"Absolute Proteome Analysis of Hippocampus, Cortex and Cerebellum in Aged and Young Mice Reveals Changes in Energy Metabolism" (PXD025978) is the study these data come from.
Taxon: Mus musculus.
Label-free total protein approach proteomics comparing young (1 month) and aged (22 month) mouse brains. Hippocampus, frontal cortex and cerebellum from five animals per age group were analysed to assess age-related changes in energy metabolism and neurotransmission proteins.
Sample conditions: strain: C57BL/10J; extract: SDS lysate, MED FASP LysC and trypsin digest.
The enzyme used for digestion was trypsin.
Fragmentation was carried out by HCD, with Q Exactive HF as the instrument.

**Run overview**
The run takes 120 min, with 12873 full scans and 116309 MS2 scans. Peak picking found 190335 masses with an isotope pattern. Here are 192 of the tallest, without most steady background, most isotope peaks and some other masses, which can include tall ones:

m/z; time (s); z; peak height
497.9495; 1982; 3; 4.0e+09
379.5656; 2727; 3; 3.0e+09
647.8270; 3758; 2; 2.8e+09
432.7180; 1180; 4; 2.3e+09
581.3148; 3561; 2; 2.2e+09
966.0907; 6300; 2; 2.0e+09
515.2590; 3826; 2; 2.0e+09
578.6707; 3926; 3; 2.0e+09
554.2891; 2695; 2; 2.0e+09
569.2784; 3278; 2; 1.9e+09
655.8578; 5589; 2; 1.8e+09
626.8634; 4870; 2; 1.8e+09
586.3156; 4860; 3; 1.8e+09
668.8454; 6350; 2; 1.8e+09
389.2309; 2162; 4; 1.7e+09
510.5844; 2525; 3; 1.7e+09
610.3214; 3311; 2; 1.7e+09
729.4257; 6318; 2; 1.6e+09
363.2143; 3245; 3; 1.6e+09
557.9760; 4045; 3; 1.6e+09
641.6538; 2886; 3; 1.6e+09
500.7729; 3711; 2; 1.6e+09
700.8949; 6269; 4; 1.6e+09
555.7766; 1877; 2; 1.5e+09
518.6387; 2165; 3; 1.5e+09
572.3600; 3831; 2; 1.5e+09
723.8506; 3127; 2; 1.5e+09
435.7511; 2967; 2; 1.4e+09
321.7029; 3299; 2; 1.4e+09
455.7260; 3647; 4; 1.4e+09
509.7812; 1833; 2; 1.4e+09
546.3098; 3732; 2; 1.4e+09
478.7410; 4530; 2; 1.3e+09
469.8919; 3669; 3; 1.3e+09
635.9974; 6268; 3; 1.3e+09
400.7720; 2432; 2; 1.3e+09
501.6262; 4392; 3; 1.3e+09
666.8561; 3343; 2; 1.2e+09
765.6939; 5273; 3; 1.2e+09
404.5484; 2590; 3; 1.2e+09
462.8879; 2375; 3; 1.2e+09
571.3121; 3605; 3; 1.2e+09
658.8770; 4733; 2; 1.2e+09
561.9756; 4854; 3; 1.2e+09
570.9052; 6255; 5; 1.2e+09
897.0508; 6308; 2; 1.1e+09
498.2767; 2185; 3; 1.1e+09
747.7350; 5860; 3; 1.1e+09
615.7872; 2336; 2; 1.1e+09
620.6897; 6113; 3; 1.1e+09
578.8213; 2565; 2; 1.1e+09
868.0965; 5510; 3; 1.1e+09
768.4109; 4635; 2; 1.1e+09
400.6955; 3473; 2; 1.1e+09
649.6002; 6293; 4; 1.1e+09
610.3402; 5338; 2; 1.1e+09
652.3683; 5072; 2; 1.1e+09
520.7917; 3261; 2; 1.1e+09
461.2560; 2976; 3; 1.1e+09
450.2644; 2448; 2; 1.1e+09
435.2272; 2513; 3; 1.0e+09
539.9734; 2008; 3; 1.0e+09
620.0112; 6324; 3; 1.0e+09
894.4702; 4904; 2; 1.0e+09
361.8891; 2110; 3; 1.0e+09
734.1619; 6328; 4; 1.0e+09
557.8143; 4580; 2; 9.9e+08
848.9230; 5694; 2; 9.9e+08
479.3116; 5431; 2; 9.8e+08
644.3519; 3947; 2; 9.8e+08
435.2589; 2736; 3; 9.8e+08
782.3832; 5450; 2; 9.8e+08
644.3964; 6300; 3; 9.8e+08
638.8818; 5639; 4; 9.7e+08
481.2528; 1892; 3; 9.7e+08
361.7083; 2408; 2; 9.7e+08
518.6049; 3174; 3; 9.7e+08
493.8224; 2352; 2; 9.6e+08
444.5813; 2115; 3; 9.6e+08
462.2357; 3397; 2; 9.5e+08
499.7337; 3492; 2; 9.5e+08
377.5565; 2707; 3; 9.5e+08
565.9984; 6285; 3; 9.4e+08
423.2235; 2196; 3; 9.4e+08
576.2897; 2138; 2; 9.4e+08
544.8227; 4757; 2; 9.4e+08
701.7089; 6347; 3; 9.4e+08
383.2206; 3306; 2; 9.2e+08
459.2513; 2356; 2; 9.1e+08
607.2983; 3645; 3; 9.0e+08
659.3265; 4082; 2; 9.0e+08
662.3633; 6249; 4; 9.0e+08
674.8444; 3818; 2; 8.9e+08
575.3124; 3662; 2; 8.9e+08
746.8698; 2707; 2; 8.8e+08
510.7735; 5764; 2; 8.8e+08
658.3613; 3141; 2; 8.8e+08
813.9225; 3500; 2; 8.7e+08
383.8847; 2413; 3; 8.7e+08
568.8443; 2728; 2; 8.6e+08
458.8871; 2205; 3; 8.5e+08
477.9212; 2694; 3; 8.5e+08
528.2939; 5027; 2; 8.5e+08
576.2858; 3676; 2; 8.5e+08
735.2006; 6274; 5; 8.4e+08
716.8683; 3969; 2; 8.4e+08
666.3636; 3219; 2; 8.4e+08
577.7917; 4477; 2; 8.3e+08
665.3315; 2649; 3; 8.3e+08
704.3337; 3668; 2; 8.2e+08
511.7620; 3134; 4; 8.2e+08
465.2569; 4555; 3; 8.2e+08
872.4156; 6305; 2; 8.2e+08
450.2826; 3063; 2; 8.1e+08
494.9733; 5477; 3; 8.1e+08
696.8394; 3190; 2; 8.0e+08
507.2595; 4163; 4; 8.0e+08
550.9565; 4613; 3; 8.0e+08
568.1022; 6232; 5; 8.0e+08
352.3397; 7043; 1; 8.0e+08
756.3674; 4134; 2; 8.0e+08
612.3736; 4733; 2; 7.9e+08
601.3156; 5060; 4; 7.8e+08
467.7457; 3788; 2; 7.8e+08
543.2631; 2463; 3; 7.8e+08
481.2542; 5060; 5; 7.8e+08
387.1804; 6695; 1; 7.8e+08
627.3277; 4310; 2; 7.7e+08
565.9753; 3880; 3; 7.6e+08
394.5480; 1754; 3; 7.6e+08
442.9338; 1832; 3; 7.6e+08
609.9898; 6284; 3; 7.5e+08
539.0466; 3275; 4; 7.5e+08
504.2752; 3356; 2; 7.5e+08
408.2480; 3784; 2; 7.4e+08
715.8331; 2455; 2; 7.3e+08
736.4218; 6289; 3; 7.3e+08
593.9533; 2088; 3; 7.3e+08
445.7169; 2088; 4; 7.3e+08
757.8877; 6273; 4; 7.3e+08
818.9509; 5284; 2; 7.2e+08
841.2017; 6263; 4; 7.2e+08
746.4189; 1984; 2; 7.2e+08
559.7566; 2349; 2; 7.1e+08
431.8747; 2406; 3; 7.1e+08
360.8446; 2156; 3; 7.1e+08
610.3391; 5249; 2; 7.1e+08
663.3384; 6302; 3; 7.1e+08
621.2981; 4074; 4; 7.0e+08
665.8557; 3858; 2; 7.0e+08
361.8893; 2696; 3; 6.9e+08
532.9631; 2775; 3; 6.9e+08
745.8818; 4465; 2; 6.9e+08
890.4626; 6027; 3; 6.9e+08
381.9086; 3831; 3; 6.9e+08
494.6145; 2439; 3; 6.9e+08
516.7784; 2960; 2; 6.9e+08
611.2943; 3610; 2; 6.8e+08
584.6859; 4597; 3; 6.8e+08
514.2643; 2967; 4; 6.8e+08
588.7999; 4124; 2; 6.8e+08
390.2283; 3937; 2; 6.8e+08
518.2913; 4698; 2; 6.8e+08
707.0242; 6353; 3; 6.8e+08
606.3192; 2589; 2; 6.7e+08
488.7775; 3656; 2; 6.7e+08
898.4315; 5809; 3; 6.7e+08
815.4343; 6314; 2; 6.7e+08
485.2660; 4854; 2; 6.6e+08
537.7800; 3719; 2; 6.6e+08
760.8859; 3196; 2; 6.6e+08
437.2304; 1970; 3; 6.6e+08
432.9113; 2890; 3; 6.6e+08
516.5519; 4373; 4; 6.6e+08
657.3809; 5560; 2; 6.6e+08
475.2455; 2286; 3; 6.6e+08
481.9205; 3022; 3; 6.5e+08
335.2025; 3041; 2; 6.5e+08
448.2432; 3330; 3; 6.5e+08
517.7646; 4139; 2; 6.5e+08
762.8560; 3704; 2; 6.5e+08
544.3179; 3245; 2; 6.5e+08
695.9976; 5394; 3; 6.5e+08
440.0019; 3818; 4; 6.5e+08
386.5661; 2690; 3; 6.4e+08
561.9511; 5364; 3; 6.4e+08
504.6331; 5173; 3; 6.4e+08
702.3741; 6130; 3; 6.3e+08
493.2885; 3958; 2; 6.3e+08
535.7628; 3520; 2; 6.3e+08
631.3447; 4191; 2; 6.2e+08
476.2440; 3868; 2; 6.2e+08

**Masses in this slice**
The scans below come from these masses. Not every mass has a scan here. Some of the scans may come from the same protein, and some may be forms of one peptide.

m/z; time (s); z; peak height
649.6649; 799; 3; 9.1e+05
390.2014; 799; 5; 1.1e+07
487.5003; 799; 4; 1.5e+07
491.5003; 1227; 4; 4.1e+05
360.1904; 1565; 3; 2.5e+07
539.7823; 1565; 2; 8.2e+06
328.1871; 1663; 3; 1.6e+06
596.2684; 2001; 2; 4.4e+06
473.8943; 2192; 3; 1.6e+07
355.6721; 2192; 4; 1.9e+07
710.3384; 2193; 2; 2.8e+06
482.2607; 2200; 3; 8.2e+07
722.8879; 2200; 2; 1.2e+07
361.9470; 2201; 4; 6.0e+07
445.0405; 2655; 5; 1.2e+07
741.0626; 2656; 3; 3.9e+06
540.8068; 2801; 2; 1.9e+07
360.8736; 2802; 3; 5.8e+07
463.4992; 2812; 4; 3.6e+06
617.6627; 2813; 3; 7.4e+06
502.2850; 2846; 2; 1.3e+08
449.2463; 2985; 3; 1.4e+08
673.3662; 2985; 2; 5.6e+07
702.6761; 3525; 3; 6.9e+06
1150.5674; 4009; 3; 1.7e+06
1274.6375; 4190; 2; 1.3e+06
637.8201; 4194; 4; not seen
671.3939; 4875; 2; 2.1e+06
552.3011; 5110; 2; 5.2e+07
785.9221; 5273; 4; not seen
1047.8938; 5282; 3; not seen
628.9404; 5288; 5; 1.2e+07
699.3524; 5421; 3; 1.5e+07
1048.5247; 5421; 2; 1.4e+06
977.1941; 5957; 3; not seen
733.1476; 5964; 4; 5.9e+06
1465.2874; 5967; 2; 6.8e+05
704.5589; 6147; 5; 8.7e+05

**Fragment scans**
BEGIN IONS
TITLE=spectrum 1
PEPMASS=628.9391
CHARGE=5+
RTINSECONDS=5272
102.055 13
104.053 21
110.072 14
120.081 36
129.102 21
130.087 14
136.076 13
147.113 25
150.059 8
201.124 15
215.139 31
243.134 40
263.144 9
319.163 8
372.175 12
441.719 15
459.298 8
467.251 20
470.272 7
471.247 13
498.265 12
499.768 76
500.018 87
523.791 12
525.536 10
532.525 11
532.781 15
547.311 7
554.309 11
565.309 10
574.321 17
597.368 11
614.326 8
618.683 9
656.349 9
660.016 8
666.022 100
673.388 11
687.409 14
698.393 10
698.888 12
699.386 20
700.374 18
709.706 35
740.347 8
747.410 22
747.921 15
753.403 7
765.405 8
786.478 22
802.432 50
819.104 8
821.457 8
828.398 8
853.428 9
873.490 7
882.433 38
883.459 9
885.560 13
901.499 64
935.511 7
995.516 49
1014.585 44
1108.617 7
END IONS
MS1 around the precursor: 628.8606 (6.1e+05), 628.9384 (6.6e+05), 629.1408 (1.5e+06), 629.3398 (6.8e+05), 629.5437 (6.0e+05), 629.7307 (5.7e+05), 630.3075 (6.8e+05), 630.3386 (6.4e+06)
Marked peaks: 666.02 = b19(3+) | 901.50 = y8 | 802.43 = y7 | 995.52 = y28(3+) | 1014.59 = y9 | 243.13 = int(EI) | 709.71 = b20(3+) | 215.14 = int(IT) | 147.11 = y1 | 104.05 = Imm-M | 129.10 = y1-H2O | 699.39 = b7 | 467.25 = b9(2+) | 574.32 = y5 | 687.41 = y6 | 130.09 = y1-NH3 | 110.07 = Imm-H | 102.06 = Imm-E | 523.79 = b10(2+) | 565.31 = b11-H2O(2+) | 459.30 = y4 | 470.27 = b4
Sequences that fit: {"REIAGATPHITAAEGRLHNMIVDLDNVVK": "90%"}
Protein: MICOS complex subunit Mic60 (Immt, Q8CAQ8)

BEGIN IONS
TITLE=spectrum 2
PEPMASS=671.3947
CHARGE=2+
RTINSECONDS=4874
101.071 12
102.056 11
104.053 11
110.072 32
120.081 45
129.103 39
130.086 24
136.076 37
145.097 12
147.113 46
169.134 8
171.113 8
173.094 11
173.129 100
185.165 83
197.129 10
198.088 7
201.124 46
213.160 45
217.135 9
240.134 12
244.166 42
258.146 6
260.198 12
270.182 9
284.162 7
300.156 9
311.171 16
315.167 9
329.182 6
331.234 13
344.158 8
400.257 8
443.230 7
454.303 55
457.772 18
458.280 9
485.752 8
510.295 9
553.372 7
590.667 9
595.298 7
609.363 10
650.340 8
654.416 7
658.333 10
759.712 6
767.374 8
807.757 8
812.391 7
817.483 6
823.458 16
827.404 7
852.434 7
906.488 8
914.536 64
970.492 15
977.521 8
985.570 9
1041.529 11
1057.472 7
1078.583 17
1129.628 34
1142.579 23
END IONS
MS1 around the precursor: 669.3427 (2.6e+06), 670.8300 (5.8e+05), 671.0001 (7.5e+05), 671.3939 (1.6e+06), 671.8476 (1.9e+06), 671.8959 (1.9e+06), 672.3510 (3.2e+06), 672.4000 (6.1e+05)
Marked peaks: 173.13 = int(TV-CO) | 185.17 = a2 | 914.54 = y8 | 454.30 = y4 | 201.12 = int(TV) | 147.11 = y1 | 213.16 = b2 | 244.17 = y2 | 129.10 = y1-H2O | 136.08 = Imm-Y | 1129.63 = y11 | 130.09 = y1-NH3 | 457.77 = y8(2+) | 240.13 = int(LGS-H2O) | 197.13 = int(VP) | 985.57 = y9 | 270.18 = b3 | 169.13 = int(VP-CO) | 171.11 = int(LG) | 654.42 = y6 | 553.37 = y5 | 329.18 = int(LGSA) | 817.48 = y7 | 258.15 = int(LGS)
Sequences that fit: {"VLGSAPYTVPLPK": "99%"}
Protein: MICOS complex subunit Mic60 (Immt, Q8CAQ8)

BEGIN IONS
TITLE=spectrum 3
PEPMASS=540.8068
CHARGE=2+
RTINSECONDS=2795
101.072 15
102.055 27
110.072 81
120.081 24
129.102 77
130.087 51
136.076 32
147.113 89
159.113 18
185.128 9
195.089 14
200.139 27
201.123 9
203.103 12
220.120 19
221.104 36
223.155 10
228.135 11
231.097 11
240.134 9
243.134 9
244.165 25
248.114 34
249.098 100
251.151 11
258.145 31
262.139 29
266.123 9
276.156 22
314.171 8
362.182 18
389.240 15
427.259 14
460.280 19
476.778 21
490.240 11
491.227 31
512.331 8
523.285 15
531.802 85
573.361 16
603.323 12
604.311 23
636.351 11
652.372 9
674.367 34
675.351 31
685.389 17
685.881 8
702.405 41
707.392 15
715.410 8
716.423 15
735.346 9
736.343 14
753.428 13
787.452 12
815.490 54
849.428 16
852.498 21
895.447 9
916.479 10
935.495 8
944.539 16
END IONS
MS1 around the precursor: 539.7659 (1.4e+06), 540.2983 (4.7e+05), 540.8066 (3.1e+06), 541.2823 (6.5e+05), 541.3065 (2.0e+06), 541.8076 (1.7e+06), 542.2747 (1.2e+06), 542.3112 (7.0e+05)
Marked peaks: 249.10 = b2-NH3 | 147.11 = y1 | 531.80 = precursor-H2O(2+) | 110.07 = Imm-H | 129.10 = y1-H2O | 815.49 = y7 | 130.09 = y1-NH3 | 702.41 = y6 | 674.37 = b6-H2O | 248.11 = b2-H2O | 675.35 = b6-NH3 | 258.15 = y2-H2O | 491.23 = b4-NH3 | 102.06 = Imm-E | 604.31 = b5-NH3 | 276.16 = y2 | 476.78 = y8(2+) | 460.28 = y4 | 362.18 = b3-NH3 | 573.36 = y5 | 101.07 = a1 | 389.24 = y3 | 427.26 = int(IELA) | 787.45 = b7-H2O | 603.32 = b5-H2O | 490.24 = b4-H2O | 251.15 = int(HI) | 223.16 = int(HI-CO) | 266.12 = b2 | 243.13 = int(IE) | 185.13 = int(LA) | 314.17 = int(ELA)
Sequences that fit: {"QHIELALEK": "99%"}
Protein: MICOS complex subunit Mic60 (Immt, Q8CAQ8)

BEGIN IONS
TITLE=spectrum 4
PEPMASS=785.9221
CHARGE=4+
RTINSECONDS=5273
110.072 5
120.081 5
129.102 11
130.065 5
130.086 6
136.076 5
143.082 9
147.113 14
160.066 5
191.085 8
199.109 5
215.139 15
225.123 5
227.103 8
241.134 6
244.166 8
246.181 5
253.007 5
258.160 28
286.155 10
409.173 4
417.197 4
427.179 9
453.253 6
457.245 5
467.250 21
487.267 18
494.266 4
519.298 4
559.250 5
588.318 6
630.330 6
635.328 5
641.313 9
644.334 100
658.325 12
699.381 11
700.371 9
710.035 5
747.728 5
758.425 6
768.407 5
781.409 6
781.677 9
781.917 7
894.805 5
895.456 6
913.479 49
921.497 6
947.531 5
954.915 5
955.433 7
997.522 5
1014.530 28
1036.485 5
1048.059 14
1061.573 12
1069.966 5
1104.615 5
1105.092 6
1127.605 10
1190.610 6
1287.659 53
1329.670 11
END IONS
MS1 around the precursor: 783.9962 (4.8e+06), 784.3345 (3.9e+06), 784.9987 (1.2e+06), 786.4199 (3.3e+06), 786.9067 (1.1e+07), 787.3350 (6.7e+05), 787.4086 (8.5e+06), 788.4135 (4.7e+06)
Same neutral mass as scan 1, in a different charge state and at about the same time. Shared peaks include scan 1's b7, b9(2+) and y1.
Marked peaks: 258.16 = a2 | 467.25 = b9(2+) | 147.11 = y1 | 1048.06 = y19(2+) | 129.10 = y1-H2O | 699.38 = b7 | 1127.61 = y10-H2O | 286.16 = b2 | 781.68 = precursor-NH3(4+) | 781.41 = precursor-H2O(4+) | 453.25 = b4-NH3 | 630.33 = y11(2+) | 130.09 = y1-NH3 | 894.81 = b25(3+) | 997.52 = y18(2+) | 246.18 = y2 | 110.07 = Imm-H | 1104.62 = y20(2+)
Sequences that fit: {"REIAGATPHITAAEGRLHNMIVDLDNVVK": "90%"}
Protein: MICOS complex subunit Mic60 (Immt, Q8CAQ8)

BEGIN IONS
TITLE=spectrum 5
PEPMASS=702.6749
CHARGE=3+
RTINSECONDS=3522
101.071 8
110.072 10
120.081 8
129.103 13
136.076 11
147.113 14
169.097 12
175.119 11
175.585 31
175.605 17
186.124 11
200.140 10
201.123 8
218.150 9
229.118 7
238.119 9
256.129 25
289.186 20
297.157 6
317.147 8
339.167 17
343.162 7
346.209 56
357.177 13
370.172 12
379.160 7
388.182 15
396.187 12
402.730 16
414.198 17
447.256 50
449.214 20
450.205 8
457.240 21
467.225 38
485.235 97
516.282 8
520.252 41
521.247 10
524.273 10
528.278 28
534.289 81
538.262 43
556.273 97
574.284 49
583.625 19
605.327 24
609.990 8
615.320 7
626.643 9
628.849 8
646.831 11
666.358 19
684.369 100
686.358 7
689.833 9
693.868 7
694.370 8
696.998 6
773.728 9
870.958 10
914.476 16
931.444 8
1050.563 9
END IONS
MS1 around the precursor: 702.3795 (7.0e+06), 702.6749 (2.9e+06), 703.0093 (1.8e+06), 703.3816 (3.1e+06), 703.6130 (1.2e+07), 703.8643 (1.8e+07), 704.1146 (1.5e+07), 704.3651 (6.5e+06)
Marked peaks: 583.63 = y14(3+) | 402.73 = y6(2+) | 175.12 = y1 | 524.27 = y8(2+) | 689.83 = y11(2+) | 201.12 = a2 | 101.07 = Imm-Q | 229.12 = b2 | 697.00 = precursor-NH3(3+)
Sequences that fit: {"VEEVRDAMENEMRTQLR": "90%"}
Protein: MICOS complex subunit Mic60 (Immt, Q8CAQ8)

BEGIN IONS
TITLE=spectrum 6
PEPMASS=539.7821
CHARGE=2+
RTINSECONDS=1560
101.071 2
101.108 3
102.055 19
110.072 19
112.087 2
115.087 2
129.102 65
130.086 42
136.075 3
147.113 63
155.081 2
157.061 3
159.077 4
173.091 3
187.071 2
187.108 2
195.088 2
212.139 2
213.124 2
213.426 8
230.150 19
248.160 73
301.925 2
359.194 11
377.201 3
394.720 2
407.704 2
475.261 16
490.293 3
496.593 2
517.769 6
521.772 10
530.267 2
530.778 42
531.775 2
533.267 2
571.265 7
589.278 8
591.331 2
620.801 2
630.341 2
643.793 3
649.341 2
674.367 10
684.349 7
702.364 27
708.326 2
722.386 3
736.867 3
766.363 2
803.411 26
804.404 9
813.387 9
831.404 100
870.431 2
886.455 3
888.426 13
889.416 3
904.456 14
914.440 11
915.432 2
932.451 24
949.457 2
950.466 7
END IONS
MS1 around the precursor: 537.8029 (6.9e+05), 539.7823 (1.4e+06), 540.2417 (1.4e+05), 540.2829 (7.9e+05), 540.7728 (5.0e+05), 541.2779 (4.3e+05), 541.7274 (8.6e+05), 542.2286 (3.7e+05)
Marked peaks: 831.40 = b7 | 248.16 = y2 | 129.10 = y1-H2O | 147.11 = y1 | 130.09 = y1-NH3 | 530.78 = precursor-H2O(2+) | 702.36 = b6 | 803.41 = a7 | 932.45 = b8 | 102.06 = a1 | 230.15 = y2-H2O | 475.26 = y8(2+) | 904.46 = a8 | 914.44 = b8-H2O | 359.19 = y3-H2O | 674.37 = a6 | 813.39 = b7-H2O | 589.28 = b5 | 684.35 = b6-H2O | 571.27 = b5-H2O | 722.39 = y6 | 173.09 = a2 | 101.11 = Imm-K | 377.20 = y3 | 490.29 = y4 | 915.43 = b8-NH3 | 112.09 = Imm-R-NH3 | 591.33 = y5
Sequences that fit: {"EARMTLETK": "99%"}
Protein: MICOS complex subunit Mic60 (Immt, Q8CAQ8)

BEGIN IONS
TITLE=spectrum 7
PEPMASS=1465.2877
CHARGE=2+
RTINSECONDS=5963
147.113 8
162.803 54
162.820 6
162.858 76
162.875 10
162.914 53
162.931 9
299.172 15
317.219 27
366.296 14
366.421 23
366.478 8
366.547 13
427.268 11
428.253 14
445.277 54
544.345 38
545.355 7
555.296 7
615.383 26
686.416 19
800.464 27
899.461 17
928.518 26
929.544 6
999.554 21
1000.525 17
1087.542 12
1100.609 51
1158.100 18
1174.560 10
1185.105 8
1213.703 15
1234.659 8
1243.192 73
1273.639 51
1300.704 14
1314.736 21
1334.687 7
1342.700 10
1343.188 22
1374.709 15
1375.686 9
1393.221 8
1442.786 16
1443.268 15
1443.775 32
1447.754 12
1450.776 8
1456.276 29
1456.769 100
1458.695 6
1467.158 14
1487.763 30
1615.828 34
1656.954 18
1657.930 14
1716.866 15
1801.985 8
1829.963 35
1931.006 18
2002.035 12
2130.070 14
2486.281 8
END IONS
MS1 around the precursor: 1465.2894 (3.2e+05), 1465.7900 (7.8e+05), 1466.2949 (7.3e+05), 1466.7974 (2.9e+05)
Marked peaks: 1456.77 = precursor-NH3(2+) | 1243.19 = y24(2+) | 445.28 = y4 | 1273.64 = b12 | 1100.61 = y11 | 544.35 = y5 | 1829.96 = b17 | 1615.83 = b15 | 1487.76 = b14 | 1456.28 = precursor-H2O(2+) | 317.22 = y3 | 800.46 = y8 | 928.52 = y9 | 615.38 = y6 | 1314.74 = y13 | 999.55 = y10 | 686.42 = y7 | 1158.10 = b22(2+) | 1931.01 = b18 | 1656.95 = y16 | 1000.53 = b9 | 899.46 = b8 | 1442.79 = y14 | 1374.71 = b13 | 1716.87 = b16 | 1213.70 = y12 | 299.17 = int(ALN) | 2130.07 = b20 | 428.25 = y4-NH3 | 1300.70 = y25(2+) | 2002.04 = b19 | 1087.54 = b10 | 427.27 = y4-H2O | 1342.70 = b26(2+) | 1174.56 = b11 | 1234.66 = b24-NH3(2+) | 147.11 = y1 | 1185.11 = b23-NH3(2+)
Sequences that fit: {"SLEDALNRTSSVTLQTITAQNAAVQAVK": "99%"}
Protein: MICOS complex subunit Mic60 (Immt, Q8CAQ8)

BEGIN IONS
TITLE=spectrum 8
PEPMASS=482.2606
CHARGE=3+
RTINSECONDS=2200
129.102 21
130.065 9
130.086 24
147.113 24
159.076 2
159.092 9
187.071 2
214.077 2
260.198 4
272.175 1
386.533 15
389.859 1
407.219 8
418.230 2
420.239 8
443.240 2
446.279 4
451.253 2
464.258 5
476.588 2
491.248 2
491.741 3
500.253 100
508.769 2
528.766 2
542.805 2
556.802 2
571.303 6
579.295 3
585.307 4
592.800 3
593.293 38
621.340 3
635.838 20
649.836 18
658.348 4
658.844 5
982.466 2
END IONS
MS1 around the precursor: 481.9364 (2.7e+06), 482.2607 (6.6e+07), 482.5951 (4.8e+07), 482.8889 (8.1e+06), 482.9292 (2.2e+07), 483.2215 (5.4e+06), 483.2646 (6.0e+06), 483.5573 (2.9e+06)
Marked peaks: 500.25 = b9(2+) | 593.29 = b10(2+) | 147.11 = y1 | 130.09 = y1-NH3 | 129.10 = y1-H2O | 649.84 = b11(2+) | 159.09 = Imm-W | 420.24 = y10(3+) | 260.20 = y2 | 446.28 = y3 | 491.74 = b9-NH3(2+) | 621.34 = y10-NH3(2+) | 159.08 = a2 | 491.25 = b9-H2O(2+) | 982.47 = b9-NH3 | 187.07 = b2 | 476.59 = precursor-NH3(3+)
Sequences that fit: {"GESRRVAQDWLK": "90%"}
Protein: MICOS complex subunit Mic60 (Immt, Q8CAQ8)

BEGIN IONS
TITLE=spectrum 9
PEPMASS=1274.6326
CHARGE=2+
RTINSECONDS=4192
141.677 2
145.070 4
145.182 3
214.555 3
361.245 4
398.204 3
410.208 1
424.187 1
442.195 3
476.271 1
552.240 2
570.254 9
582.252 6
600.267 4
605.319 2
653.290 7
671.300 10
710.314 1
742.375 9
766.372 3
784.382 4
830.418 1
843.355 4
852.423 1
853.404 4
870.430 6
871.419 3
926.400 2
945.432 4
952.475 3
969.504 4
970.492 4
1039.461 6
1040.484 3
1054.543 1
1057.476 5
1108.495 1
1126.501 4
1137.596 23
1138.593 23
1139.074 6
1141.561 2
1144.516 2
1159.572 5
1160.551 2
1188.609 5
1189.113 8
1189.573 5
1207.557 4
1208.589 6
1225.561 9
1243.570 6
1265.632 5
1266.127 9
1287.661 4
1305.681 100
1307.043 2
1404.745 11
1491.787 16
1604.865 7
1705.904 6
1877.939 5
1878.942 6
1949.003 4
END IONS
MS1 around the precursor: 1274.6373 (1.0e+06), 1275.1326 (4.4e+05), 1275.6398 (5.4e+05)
Marked peaks: 1305.68 = y12 | 1138.59 = y10 isotope | 1137.60 = y10 | 1491.79 = y14 | 1404.75 = y13 | 671.30 = b8 | 1266.13 = precursor-NH3(2+) | 742.38 = y6 | 1225.56 = b14-H2O | 1189.11 = y24(2+) isotope | 653.29 = b8-H2O | 1604.87 = y15 | 870.43 = y7 | 1039.46 = b12-H2O | 1243.57 = b14 | 1878.94 = y18 isotope | 1705.90 = y16 | 582.25 = b7-H2O | 1057.48 = b12 | 1265.63 = precursor-H2O(2+) | 1188.61 = y24(2+) | 1877.94 = y18 | 600.27 = b7 | 1126.50 = b13-H2O | 853.40 = y7-NH3 | 1287.66 = y12-H2O | 843.36 = b10 | 1949.00 = y19 | 361.25 = y3 | 969.50 = y8 | 952.48 = y8-NH3 | 398.20 = int(PASAA) | 442.20 = b5 | 1144.52 = b13 | 605.32 = y5 | 926.40 = b11-H2O | 424.19 = b5-H2O | 710.31 = b9-H2O | 852.42 = y7-H2O | 476.27 = y4
Sequences that fit: {"GDTPASAAGDTLSVPAPAVQHEDTIK": "99%"}
Protein: a variant or close relative of MICOS complex subunit Mic60 (Immt, Q8CAQ8)

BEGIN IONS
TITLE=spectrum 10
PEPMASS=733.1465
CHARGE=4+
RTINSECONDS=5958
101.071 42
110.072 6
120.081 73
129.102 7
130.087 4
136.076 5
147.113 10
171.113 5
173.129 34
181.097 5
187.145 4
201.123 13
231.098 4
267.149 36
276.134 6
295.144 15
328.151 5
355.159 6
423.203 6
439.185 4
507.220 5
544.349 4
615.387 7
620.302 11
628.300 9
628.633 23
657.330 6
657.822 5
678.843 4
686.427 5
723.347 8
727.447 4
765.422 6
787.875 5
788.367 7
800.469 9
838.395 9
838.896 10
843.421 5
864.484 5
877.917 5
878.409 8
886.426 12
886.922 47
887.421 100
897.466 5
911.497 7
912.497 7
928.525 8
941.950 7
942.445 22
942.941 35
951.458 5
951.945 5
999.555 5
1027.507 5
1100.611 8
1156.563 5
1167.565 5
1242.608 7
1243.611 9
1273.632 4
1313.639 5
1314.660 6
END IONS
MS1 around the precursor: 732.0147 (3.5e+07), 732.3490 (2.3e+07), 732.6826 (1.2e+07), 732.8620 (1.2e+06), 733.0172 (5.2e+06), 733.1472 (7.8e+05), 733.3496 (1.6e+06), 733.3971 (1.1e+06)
Same neutral mass as scan 7, at another charge and at about the same time. Shared peaks include scan 7's y1, y5, y6, y7, y8, y9, y10 and y11.
Marked peaks: 101.07 = Imm-Q | 173.13 = a2 | 201.12 = b2 | 147.11 = y1 | 800.47 = y8 | 1100.61 = y11 | 928.53 = y9 | 912.50 = y9-NH3 isotope | 129.10 = y1-H2O | 911.50 = y9-NH3 | 615.39 = y6 | 999.56 = y10 | 1156.56 = b11-H2O | 686.43 = y7 | 678.84 = b13-H2O(2+) | 130.09 = y1-NH3 | 1273.63 = b12 | 544.35 = y5
Sequences that fit: {"SLEDALNRTSSVTLQTITAQNAAVQAVK": "90%"}
Protein: MICOS complex subunit Mic60 (Immt, Q8CAQ8)

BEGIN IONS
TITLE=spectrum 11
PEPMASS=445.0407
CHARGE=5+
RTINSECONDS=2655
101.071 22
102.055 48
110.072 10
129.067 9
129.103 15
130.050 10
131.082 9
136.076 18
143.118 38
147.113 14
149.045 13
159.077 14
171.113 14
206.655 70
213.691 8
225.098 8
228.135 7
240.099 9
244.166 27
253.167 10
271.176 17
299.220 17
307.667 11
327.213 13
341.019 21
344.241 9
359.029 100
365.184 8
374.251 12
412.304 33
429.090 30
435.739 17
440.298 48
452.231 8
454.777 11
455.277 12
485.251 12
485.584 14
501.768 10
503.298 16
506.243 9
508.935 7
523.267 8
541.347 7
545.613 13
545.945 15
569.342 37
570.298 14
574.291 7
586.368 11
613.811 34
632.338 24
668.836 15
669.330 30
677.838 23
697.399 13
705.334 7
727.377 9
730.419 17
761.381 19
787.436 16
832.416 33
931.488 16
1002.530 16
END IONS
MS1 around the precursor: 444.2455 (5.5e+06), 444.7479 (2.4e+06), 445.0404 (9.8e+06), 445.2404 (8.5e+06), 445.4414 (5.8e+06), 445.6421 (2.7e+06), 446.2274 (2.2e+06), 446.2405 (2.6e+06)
Marked peaks: 102.06 = Imm-E | 440.30 = b4 | 569.34 = b5 | 613.81 = y11(2+) | 412.30 = a4 | 832.42 = y7 | 669.33 = y12-NH3(2+) | 632.34 = y5 | 677.84 = y12(2+) | 101.07 = Imm-Q | 761.38 = y6 | 299.22 = a3 | 931.49 = y8 | 1002.53 = y9 | 503.30 = y4 | 129.10 = y1-H2O | 668.84 = y12-H2O(2+) | 570.30 = y10(2+) | 485.58 = y13(3+) isotope | 147.11 = y1 | 697.40 = b6 | 327.21 = b3 | 485.25 = y13(3+) | 374.25 = y3 | 307.67 = y5-H2O(2+) | 110.07 = Imm-H | 253.17 = b2-NH3 | 501.77 = y9(2+) | 727.38 = y13(2+) | 452.23 = y12(3+) | 541.35 = a5 | 508.94 = y14(3+)
Sequences that fit: {"LRGIEQAVQSHAVAEEEARK": "99%"}
Protein: MICOS complex subunit Mic60 (Immt, Q8CAQ8)

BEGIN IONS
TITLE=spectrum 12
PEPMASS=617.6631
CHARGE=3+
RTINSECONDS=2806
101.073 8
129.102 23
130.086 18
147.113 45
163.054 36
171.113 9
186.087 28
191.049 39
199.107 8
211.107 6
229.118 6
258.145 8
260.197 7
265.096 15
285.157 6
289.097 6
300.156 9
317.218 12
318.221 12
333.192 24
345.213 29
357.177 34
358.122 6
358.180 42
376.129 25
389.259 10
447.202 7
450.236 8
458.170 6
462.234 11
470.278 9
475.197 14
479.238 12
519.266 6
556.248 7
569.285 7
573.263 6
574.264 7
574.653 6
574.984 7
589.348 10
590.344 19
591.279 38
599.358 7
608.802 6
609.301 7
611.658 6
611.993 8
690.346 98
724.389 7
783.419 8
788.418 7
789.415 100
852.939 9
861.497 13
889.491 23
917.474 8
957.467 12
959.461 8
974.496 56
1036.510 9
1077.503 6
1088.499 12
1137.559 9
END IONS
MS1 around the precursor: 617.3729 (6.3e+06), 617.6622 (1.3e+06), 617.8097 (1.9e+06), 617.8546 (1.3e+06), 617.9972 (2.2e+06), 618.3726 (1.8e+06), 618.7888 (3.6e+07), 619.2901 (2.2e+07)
Marked peaks: 147.11 = y1 | 129.10 = y1-H2O | 130.09 = y1-NH3 | 852.94 = b15(2+) | 783.42 = y14(2+) | 611.99 = precursor-NH3(3+) | 258.15 = y2-H2O | 101.07 = Imm-Q | 788.42 = b14(2+) | 609.30 = b5 | 574.98 = y15(3+) isotope | 724.39 = b13(2+) | 574.65 = y15(3+) | 611.66 = precursor-H2O(3+)
Sequences that fit: {"ERPPEEVAARLAQQEK": "90%"}
Protein: MICOS complex subunit Mic60 (Immt, Q8CAQ8)

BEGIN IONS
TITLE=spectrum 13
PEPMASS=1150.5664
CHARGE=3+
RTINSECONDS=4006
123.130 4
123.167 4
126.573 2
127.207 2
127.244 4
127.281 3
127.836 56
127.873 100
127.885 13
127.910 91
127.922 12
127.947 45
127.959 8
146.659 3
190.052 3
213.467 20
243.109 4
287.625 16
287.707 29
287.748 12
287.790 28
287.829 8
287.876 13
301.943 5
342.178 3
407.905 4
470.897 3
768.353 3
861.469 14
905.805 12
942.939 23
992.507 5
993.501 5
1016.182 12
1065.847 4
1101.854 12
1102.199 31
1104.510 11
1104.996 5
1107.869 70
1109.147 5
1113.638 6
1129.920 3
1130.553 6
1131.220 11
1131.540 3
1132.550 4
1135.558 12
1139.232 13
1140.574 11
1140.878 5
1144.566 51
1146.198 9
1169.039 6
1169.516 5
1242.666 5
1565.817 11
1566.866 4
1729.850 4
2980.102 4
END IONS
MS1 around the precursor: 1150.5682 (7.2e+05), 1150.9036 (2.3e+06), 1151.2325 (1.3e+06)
Marked peaks: 1144.57 = precursor-H2O(3+) | 942.94 = b17(2+) | 861.47 = y15(2+) | 1565.82 = y14 | 1104.51 = b20(2+) | 1169.04 = b21(2+) | 1113.64 = y10 | 1242.67 = y11
Sequences that fit: {"STSETTEEAFSSSVRERPPEEVAARLAQQEK": "60%", "something else": "40%"}
Protein: MICOS complex subunit Mic60 (Immt, Q8CAQ8), if the peptide is right

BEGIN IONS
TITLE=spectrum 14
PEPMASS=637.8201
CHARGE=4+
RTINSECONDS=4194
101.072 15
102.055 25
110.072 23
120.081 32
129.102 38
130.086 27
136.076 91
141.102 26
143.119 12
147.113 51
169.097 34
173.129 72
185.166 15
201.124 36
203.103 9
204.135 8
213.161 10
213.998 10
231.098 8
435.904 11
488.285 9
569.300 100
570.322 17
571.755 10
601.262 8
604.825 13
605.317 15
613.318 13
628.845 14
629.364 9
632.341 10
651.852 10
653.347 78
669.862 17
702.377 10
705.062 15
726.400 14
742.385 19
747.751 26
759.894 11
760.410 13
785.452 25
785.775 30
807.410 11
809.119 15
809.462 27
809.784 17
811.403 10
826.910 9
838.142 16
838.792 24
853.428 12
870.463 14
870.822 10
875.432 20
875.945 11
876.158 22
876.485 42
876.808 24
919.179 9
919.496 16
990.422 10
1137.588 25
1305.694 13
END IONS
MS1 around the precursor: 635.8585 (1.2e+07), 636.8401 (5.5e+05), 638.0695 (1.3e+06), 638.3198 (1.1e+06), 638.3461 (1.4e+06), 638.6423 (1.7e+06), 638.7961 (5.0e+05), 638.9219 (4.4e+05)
Same neutral mass as scan 9, in a different charge state and at about the same time. Recurring here: that scan's y5, y6, y10 and y12.
Marked peaks: 569.30 = y10(2+) | 653.35 = y12(2+) | 147.11 = y1 | 129.10 = y1-H2O | 130.09 = y1-NH3 | 1137.59 = y10 | 102.06 = Imm-E | 110.07 = Imm-H | 742.39 = y6 | 605.32 = y5 | 101.07 = Imm-Q | 1305.69 = y12 | 604.83 = y11(2+) | 435.90 = y12(3+)
Sequences that fit: {"GDTPASAAGDTLSVPAPAVQHEDTIK": "60%", "something else": "40%"}
Protein: a variant or close relative of MICOS complex subunit Mic60 (Immt, Q8CAQ8), if the peptide is right

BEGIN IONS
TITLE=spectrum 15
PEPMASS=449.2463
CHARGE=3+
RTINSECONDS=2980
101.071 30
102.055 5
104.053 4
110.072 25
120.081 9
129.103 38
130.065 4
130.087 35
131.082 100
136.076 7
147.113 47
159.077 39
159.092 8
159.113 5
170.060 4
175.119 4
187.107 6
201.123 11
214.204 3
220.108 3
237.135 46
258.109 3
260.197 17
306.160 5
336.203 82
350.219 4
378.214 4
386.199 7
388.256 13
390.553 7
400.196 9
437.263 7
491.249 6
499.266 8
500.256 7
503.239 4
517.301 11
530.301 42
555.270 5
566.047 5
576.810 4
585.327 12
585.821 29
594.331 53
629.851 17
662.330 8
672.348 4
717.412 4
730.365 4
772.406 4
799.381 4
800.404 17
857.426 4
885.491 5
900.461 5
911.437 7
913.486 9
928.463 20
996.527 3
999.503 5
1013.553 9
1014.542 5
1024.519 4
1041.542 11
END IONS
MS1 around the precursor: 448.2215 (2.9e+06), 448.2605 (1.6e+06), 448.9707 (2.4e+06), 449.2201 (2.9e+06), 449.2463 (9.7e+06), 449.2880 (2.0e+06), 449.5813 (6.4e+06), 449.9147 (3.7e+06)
Marked peaks: 131.08 = a2 | 594.33 = y10(2+) | 147.11 = y1 | 530.30 = y9(2+) | 159.08 = b2 | 129.10 = y1-H2O | 130.09 = y1-NH3 | 101.07 = Imm-Q | 585.82 = y10-NH3(2+) | 629.85 = y11(2+) | 260.20 = y2 | 388.26 = y4 | 585.33 = y10-H2O(2+) | 201.12 = int(TV) | 517.30 = y5 | 159.09 = Imm-W | 437.26 = y8(2+) | 306.16 = b5-H2O(2+) | 102.06 = Imm-E | 730.37 = b6 | 717.41 = y7 | 258.11 = int(EGA)
Sequences that fit: {"SAQWRTVEGALK": "99%"}
Protein: MICOS complex subunit Mic60 (Immt, Q8CAQ8)

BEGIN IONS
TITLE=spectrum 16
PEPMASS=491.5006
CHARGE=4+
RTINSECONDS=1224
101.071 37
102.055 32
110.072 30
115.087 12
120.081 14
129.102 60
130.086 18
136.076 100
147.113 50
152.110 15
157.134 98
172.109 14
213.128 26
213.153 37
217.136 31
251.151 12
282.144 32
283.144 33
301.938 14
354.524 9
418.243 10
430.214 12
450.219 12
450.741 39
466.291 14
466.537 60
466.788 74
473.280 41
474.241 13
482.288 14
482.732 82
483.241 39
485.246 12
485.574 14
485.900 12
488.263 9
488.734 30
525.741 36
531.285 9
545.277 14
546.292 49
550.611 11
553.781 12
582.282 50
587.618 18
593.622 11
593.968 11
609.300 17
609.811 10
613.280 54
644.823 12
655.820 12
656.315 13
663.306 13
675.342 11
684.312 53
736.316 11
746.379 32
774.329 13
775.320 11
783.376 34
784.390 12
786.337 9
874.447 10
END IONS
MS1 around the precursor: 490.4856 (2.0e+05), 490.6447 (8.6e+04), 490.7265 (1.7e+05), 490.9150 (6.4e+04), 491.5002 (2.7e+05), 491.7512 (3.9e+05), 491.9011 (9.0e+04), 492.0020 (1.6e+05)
Marked peaks: 157.13 = a2 | 129.10 = y1-H2O | 147.11 = y1 | 546.29 = y4 | 101.07 = Imm-Q | 283.14 = b7(3+) | 746.38 = y6 | 102.06 = Imm-E | 110.07 = Imm-H | 488.73 = b8(2+) | 130.09 = y1-NH3 | 609.30 = b10(2+) | 152.11 = y2(2+) | 545.28 = b9(2+) | 430.21 = b11(3+) | 644.82 = b11(2+) | 550.61 = y13(3+) | 675.34 = y5 | 593.62 = y14(3+) | 418.24 = y3 | 874.45 = y7
Sequences that fit: {"ALEH[Oxidation]HRSEIQAEQDRK": "35%", "ALEHH[Oxidation]RSEIQAEQDRK": "35%", "something else": "30%"}
Protein: MICOS complex subunit Mic60 (Immt, Q8CAQ8), if the peptide is right

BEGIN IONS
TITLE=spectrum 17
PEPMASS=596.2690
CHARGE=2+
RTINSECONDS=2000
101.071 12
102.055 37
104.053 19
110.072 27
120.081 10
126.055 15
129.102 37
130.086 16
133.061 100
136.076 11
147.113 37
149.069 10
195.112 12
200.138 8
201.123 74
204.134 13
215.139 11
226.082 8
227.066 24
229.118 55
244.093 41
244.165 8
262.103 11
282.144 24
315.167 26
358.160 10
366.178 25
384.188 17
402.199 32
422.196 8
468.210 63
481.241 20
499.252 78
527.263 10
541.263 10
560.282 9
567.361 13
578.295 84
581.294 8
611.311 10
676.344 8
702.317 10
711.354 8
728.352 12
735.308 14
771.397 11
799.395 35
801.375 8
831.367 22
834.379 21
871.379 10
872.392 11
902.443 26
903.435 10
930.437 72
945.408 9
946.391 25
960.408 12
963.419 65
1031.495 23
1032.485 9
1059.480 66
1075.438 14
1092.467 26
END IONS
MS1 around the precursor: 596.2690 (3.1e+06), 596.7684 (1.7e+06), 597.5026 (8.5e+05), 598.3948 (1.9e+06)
Marked peaks: 133.06 = y1 | 201.12 = a2 | 930.44 = b8 | 1059.48 = b9 | 963.42 = y8 | 229.12 = b2 | 244.09 = y2-H2O | 102.06 = Imm-E | 799.40 = b7 | 902.44 = a8 | 1092.47 = y9 | 946.39 = y8-NH3 | 834.38 = y7 | 104.05 = Imm-M | 735.31 = y6 | 1075.44 = y9-NH3 | 728.35 = b6 | 262.10 = y2 | 771.40 = a7 | 358.16 = b3 | 945.41 = y8-H2O
Sequences that fit: {"VEEVRDAMEN": "99%"}
Protein: MICOS complex subunit Mic60 (Immt, Q8CAQ8)

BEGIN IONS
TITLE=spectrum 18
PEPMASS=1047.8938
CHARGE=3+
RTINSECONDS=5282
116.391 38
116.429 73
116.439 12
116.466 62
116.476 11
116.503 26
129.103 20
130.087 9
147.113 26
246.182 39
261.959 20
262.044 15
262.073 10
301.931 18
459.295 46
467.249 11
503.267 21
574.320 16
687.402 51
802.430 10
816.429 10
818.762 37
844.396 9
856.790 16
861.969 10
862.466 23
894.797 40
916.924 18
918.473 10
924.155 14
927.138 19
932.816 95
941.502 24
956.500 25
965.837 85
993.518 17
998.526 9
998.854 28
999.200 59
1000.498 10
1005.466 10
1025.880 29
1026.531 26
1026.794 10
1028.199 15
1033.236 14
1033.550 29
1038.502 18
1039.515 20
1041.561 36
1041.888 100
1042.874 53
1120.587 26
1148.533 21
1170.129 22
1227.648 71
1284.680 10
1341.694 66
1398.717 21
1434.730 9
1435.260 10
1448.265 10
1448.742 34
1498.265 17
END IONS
Marked peaks: 1041.89 = precursor-NH3(3+) | 1227.65 = b23(2+) | 1341.69 = b25(2+) | 687.40 = y6 | 459.30 = y4 | 246.18 = y2 | 1041.56 = precursor-H2O(3+) | 147.11 = y1 | 1120.59 = b21(2+) | 941.50 = b18(2+) | 862.47 = y15(2+) isotope | 1170.13 = b22(2+) | 1398.72 = b26(2+) | 129.10 = y1-H2O | 574.32 = y5 | 467.25 = b9(2+) | 802.43 = y7 | 816.43 = b16(2+) | 1448.27 = b27(2+) | 861.97 = y15(2+) | 130.09 = y1-NH3 | 998.53 = b19(2+)
Sequences that fit: {"REIAGATPHITAAEGRLHNMIVDLDNVVK picked at isotope +1": "90%"}
Protein: MICOS complex subunit Mic60 (Immt, Q8CAQ8)

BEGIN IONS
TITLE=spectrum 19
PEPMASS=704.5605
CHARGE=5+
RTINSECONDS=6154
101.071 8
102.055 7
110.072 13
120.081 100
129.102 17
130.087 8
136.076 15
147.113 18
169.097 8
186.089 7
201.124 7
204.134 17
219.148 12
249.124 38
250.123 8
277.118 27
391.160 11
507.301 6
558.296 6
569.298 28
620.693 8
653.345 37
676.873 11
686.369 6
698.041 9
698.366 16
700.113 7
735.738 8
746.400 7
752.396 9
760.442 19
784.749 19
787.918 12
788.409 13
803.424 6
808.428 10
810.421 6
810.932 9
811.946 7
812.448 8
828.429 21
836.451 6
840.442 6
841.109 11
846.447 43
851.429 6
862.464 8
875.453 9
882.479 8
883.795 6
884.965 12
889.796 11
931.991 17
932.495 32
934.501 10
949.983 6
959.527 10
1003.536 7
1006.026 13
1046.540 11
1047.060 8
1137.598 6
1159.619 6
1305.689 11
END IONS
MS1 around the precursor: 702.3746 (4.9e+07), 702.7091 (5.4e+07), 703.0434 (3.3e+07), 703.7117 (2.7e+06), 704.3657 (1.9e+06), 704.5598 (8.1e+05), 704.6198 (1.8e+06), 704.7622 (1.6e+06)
Marked peaks: 653.35 = y12(2+) | 569.30 = y10(2+) | 147.11 = y1 | 129.10 = y1-H2O | 110.07 = Imm-H | 1305.69 = y12 | 130.09 = y1-NH3 | 101.07 = Imm-Q | 102.06 = Imm-E | 746.40 = y14(2+) | 1137.60 = y10
Sequences that fit: {"GDTPASAASTGAAQIISAAGDTLSVPAPAVQHEDTIK": "60%", "something else": "40%"}
Protein: MICOS complex subunit Mic60 (Immt, Q8CAQ8), if the peptide is right

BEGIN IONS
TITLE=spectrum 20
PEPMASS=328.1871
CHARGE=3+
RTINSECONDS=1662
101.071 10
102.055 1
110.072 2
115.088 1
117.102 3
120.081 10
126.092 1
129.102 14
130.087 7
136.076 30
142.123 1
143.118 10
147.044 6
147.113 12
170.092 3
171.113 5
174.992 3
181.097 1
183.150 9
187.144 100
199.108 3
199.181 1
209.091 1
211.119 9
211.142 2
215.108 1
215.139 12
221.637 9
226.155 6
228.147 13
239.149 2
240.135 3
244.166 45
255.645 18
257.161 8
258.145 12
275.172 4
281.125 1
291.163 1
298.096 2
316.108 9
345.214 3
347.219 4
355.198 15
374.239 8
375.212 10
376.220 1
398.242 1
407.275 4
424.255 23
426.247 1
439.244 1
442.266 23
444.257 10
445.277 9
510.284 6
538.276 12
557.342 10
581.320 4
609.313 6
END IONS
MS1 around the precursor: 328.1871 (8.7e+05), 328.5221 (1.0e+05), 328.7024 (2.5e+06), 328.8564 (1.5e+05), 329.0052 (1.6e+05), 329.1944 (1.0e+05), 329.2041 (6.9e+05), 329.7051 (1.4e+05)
Marked peaks: 136.08 = Imm-Y | 129.10 = y1-H2O | 228.15 = b2 | 147.11 = y1 | 538.28 = b4 | 258.15 = y2-NH3 | 375.21 = b3 | 101.07 = Imm-Q | 120.08 = Imm-F | 211.12 = b2-NH3 | 445.28 = y4 | 374.24 = y3 | 257.16 = y2-H2O | 130.09 = y1-NH3 | 510.28 = a4 | 609.31 = b5 | 347.22 = a3 | 275.17 = y2 | 581.32 = a5
Sequences that fit: {"ARFYAVQK": "99%"}
Protein: MICOS complex subunit Mic60 (Immt, Q8CAQ8)

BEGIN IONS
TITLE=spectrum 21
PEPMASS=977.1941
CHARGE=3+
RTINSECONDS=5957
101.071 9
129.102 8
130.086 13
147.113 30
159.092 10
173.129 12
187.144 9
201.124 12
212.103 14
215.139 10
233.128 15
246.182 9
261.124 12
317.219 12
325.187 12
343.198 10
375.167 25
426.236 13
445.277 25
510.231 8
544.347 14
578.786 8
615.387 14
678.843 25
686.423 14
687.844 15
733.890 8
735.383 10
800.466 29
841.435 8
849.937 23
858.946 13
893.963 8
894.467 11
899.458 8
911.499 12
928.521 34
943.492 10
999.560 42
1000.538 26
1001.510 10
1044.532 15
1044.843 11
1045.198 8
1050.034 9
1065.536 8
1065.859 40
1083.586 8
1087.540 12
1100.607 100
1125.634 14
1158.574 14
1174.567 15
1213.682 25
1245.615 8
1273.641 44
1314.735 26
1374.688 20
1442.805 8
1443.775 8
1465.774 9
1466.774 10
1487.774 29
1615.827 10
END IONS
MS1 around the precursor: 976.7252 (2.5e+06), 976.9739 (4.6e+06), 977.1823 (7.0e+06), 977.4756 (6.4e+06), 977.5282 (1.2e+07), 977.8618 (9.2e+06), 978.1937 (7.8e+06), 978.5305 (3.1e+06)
Same neutral mass as scan 7, at another charge and at about the same time. Recurring here: scan 7's y7, y8, y9, y10, y11, y12, y13 and y14.
Marked peaks: 1100.61 = y11 | 1273.64 = b12 | 999.56 = y10 | 928.52 = y9 | 147.11 = y1 | 800.47 = y8 | 1487.77 = b14 | 1314.74 = y13 | 1213.68 = y12 | 445.28 = y4 | 678.84 = b13-H2O(2+) | 849.94 = b16-H2O(2+) | 1374.69 = b13 | 687.84 = b13(2+) | 1174.57 = b11 | 615.39 = y6 | 686.42 = y7 | 544.35 = y5 | 858.95 = b16(2+) | 130.09 = y1-NH3 | 325.19 = int(TLQ-H2O) | 201.12 = b2 | 173.13 = a2 | 317.22 = y3 | 911.50 = y9-NH3 | 1087.54 = b10 | 343.20 = int(TLQ) | 735.38 = b14-H2O(2+) | 215.14 = int(TL) | 1615.83 = b15 | 246.18 = y2 | 187.14 = int(TL-CO) | 101.07 = Imm-Q | 1083.59 = y11-NH3 | 1442.81 = y14 | 899.46 = b8 | 578.79 = b11-H2O(2+) | 129.10 = y1-H2O
Sequences that fit: {"SLEDALNRTSSVTLQTITAQNAAVQAVK": "99%"}
Protein: MICOS complex subunit Mic60 (Immt, Q8CAQ8)

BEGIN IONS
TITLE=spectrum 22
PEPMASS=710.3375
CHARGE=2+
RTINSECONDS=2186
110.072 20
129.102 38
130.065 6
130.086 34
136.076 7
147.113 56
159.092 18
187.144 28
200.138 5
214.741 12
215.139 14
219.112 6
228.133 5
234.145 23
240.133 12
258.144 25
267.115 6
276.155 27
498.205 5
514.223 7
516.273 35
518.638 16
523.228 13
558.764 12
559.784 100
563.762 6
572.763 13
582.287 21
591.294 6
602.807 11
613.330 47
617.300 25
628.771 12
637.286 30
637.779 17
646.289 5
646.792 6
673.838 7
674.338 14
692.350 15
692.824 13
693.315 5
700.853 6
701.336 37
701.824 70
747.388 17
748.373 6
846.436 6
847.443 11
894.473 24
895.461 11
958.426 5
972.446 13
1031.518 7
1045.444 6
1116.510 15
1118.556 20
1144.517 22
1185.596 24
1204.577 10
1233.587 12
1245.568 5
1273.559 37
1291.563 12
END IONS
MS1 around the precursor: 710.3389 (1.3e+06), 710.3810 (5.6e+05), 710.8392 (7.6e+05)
Marked peaks: 559.78 = y9(2+) | 701.82 = precursor-NH3(2+) | 147.11 = y1 | 129.10 = y1-H2O | 701.34 = precursor-H2O(2+) | 1273.56 = b10 | 516.27 = y8(2+) | 130.09 = y1-NH3 | 637.29 = b10(2+) | 276.16 = y2 | 617.30 = y10(2+) | 258.14 = y2-H2O | 894.47 = y7 | 1144.52 = b9 | 110.07 = Imm-H | 1118.56 = y9 | 159.09 = Imm-W | 747.39 = y6 | 572.76 = b9(2+) | 523.23 = b8(2+) | 1233.59 = y10 | 628.77 = b10-NH3(2+) | 514.22 = b8-H2O(2+) | 1031.52 = y8 | 591.29 = y5 | 1045.44 = b8 | 563.76 = b9-H2O(2+) | 1245.57 = a10 | 958.43 = b7
Sequences that fit: {"WDSHFRESVEK": "99%"}
Protein: MICOS complex subunit Mic60 (Immt, Q8CAQ8)

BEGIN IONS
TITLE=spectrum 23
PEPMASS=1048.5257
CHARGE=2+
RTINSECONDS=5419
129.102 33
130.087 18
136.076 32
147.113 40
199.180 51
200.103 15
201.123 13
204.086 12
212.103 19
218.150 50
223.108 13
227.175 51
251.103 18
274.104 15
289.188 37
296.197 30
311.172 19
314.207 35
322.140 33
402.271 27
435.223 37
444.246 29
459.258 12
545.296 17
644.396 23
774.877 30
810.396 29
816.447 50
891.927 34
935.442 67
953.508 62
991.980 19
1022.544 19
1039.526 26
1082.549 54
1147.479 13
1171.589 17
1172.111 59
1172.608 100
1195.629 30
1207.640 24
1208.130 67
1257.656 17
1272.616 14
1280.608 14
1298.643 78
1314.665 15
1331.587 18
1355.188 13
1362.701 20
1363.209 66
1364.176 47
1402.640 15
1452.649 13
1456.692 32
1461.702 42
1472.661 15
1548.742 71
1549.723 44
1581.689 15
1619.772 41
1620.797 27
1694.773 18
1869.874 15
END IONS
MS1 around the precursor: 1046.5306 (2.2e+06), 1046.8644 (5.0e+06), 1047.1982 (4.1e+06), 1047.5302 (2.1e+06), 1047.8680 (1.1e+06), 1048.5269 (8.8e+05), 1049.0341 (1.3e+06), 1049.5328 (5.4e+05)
Marked peaks: 1298.64 = y12 | 1548.74 = y14 | 935.44 = y17(2+) | 953.51 = y9 | 1082.55 = y10 | 199.18 = a2 | 227.18 = b2 | 816.45 = y8 | 218.15 = y2 | 1461.70 = y13 | 1619.77 = y15 | 147.11 = y1 | 289.19 = y3 | 435.22 = int(LSYA) | 314.21 = b3 | 891.93 = y16(2+) | 129.10 = y1-H2O | 322.14 = int(SYA) | 136.08 = Imm-Y | 1195.63 = y11 | 296.20 = b3-H2O | 774.88 = y14(2+) | 810.40 = y15(2+) | 402.27 = y4 | 1039.53 = precursor-H2O(2+) | 644.40 = y6 | 991.98 = y18(2+) | 130.09 = y1-NH3 | 251.10 = int(SY) | 1694.77 = b15 | 1869.87 = y17 | 1280.61 = b11 | 223.11 = int(SY-CO) | 201.12 = y2-NH3 | 1452.65 = b13 | 459.26 = b4-H2O
Sequences that fit: {"LLSYASYCIEHGDLELAAK": "99%"}
Protein: MICOS complex subunit Mic60 (Immt, Q8CAQ8)

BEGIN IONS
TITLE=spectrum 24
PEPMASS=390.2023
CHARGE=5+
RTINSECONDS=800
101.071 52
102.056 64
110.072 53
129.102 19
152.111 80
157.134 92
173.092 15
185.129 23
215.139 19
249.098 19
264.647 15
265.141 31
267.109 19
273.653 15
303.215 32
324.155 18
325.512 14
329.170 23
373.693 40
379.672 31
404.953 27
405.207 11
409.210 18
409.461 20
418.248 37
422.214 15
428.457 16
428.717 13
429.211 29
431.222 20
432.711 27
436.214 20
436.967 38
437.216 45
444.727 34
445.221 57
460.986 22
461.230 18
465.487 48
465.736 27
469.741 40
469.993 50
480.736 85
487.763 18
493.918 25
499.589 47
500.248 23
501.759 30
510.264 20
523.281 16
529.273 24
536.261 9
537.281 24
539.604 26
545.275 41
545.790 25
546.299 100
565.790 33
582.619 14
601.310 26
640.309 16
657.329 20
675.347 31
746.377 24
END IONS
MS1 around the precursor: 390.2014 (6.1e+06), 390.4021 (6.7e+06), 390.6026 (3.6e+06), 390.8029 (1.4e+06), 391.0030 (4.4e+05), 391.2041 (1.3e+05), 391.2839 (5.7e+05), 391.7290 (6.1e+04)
Marked peaks: 546.30 = y4 | 157.13 = a2 | 480.74 = b8(2+) | 152.11 = y2(2+) | 102.06 = Imm-E | 110.07 = Imm-H | 101.07 = Imm-Q | 499.59 = y12(3+) | 545.28 = y13(3+) | 373.69 = y6(2+) | 418.25 = y3 | 303.22 = y2 | 265.14 = y4-NH3(2+) | 675.35 = y5 | 429.21 = y7-NH3(2+) | 601.31 = b10(2+) | 537.28 = b9(2+) | 746.38 = y6 | 529.27 = y4-NH3 | 185.13 = b2 | 329.17 = y5-H2O(2+) | 657.33 = y5-H2O | 249.10 = int(EH-H2O) | 267.11 = int(EH) | 129.10 = y1-H2O | 273.65 = y4(2+) | 264.65 = y4-H2O(2+) | 428.72 = y7-H2O(2+)
Sequences that fit: {"ALEHHRSEIQAEQDRK": "99%"}
Protein: MICOS complex subunit Mic60 (Immt, Q8CAQ8)

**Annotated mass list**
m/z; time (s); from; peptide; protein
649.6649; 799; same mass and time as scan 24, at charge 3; ALEHHRSEIQAEQDRK; Immt
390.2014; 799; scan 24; ALEHHRSEIQAEQDRK; Immt
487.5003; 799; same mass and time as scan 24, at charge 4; ALEHHRSEIQAEQDRK; Immt
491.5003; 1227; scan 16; ALEH[Oxidation]HRSEIQAEQDRK (only a guess); Immt, if the peptide is right
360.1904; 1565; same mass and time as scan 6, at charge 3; EARMTLETK; Immt
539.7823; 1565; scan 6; EARMTLETK; Immt
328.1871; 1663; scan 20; ARFYAVQK; Immt
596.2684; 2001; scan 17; VEEVRDAMEN; Immt
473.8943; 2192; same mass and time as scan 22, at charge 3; WDSHFRESVEK; Immt
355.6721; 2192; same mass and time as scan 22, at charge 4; WDSHFRESVEK; Immt
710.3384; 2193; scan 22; WDSHFRESVEK; Immt
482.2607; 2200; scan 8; GESRRVAQDWLK; Immt
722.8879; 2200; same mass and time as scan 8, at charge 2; GESRRVAQDWLK; Immt
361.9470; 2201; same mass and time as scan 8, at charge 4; GESRRVAQDWLK; Immt
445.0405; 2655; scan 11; LRGIEQAVQSHAVAEEEARK; Immt
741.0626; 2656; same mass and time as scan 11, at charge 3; LRGIEQAVQSHAVAEEEARK; Immt
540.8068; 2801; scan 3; QHIELALEK; Immt
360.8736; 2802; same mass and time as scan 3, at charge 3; QHIELALEK; Immt
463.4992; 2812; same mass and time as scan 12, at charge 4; ERPPEEVAARLAQQEK; Immt
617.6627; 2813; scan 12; ERPPEEVAARLAQQEK; Immt
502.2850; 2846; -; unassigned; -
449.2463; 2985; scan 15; SAQWRTVEGALK; Immt
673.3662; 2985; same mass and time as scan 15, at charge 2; SAQWRTVEGALK; Immt
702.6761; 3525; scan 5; VEEVRDAMENEMRTQLR; Immt
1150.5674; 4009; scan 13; STSETTEEAFSSSVRERPPEEVAARLAQQEK (uncertain); Immt, if the peptide is right
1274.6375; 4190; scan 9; GDTPASAAGDTLSVPAPAVQHEDTIK; a variant or close relative of Immt
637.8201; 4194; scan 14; GDTPASAAGDTLSVPAPAVQHEDTIK (uncertain); a variant or close relative of Immt, if the peptide is right
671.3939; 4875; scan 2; VLGSAPYTVPLPK; Immt
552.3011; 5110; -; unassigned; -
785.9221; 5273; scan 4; REIAGATPHITAAEGRLHNMIVDLDNVVK; Immt
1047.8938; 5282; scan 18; REIAGATPHITAAEGRLHNMIVDLDNVVK picked at isotope +1; Immt
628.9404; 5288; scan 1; REIAGATPHITAAEGRLHNMIVDLDNVVK; Immt
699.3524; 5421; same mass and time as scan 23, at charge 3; LLSYASYCIEHGDLELAAK; Immt
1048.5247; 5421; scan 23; LLSYASYCIEHGDLELAAK; Immt
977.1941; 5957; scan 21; SLEDALNRTSSVTLQTITAQNAAVQAVK; Immt
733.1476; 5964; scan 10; SLEDALNRTSSVTLQTITAQNAAVQAVK; Immt
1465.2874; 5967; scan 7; SLEDALNRTSSVTLQTITAQNAAVQAVK; Immt
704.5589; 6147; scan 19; GDTPASAASTGAAQIISAAGDTLSVPAPAVQHEDTIK (uncertain); Immt, if the peptide is right

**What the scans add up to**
- Scans 1, 2, 3, 4, 5, 6, 7, 8, 9, 10, 11, 12, 15, 17, 18, 20, 21, 22, 23 and 24: 16 peptides of MICOS complex subunit Mic60 (Immt, Q8CAQ8) or of its close relatives. Scans 13, 14, 16 and 19 may belong here too.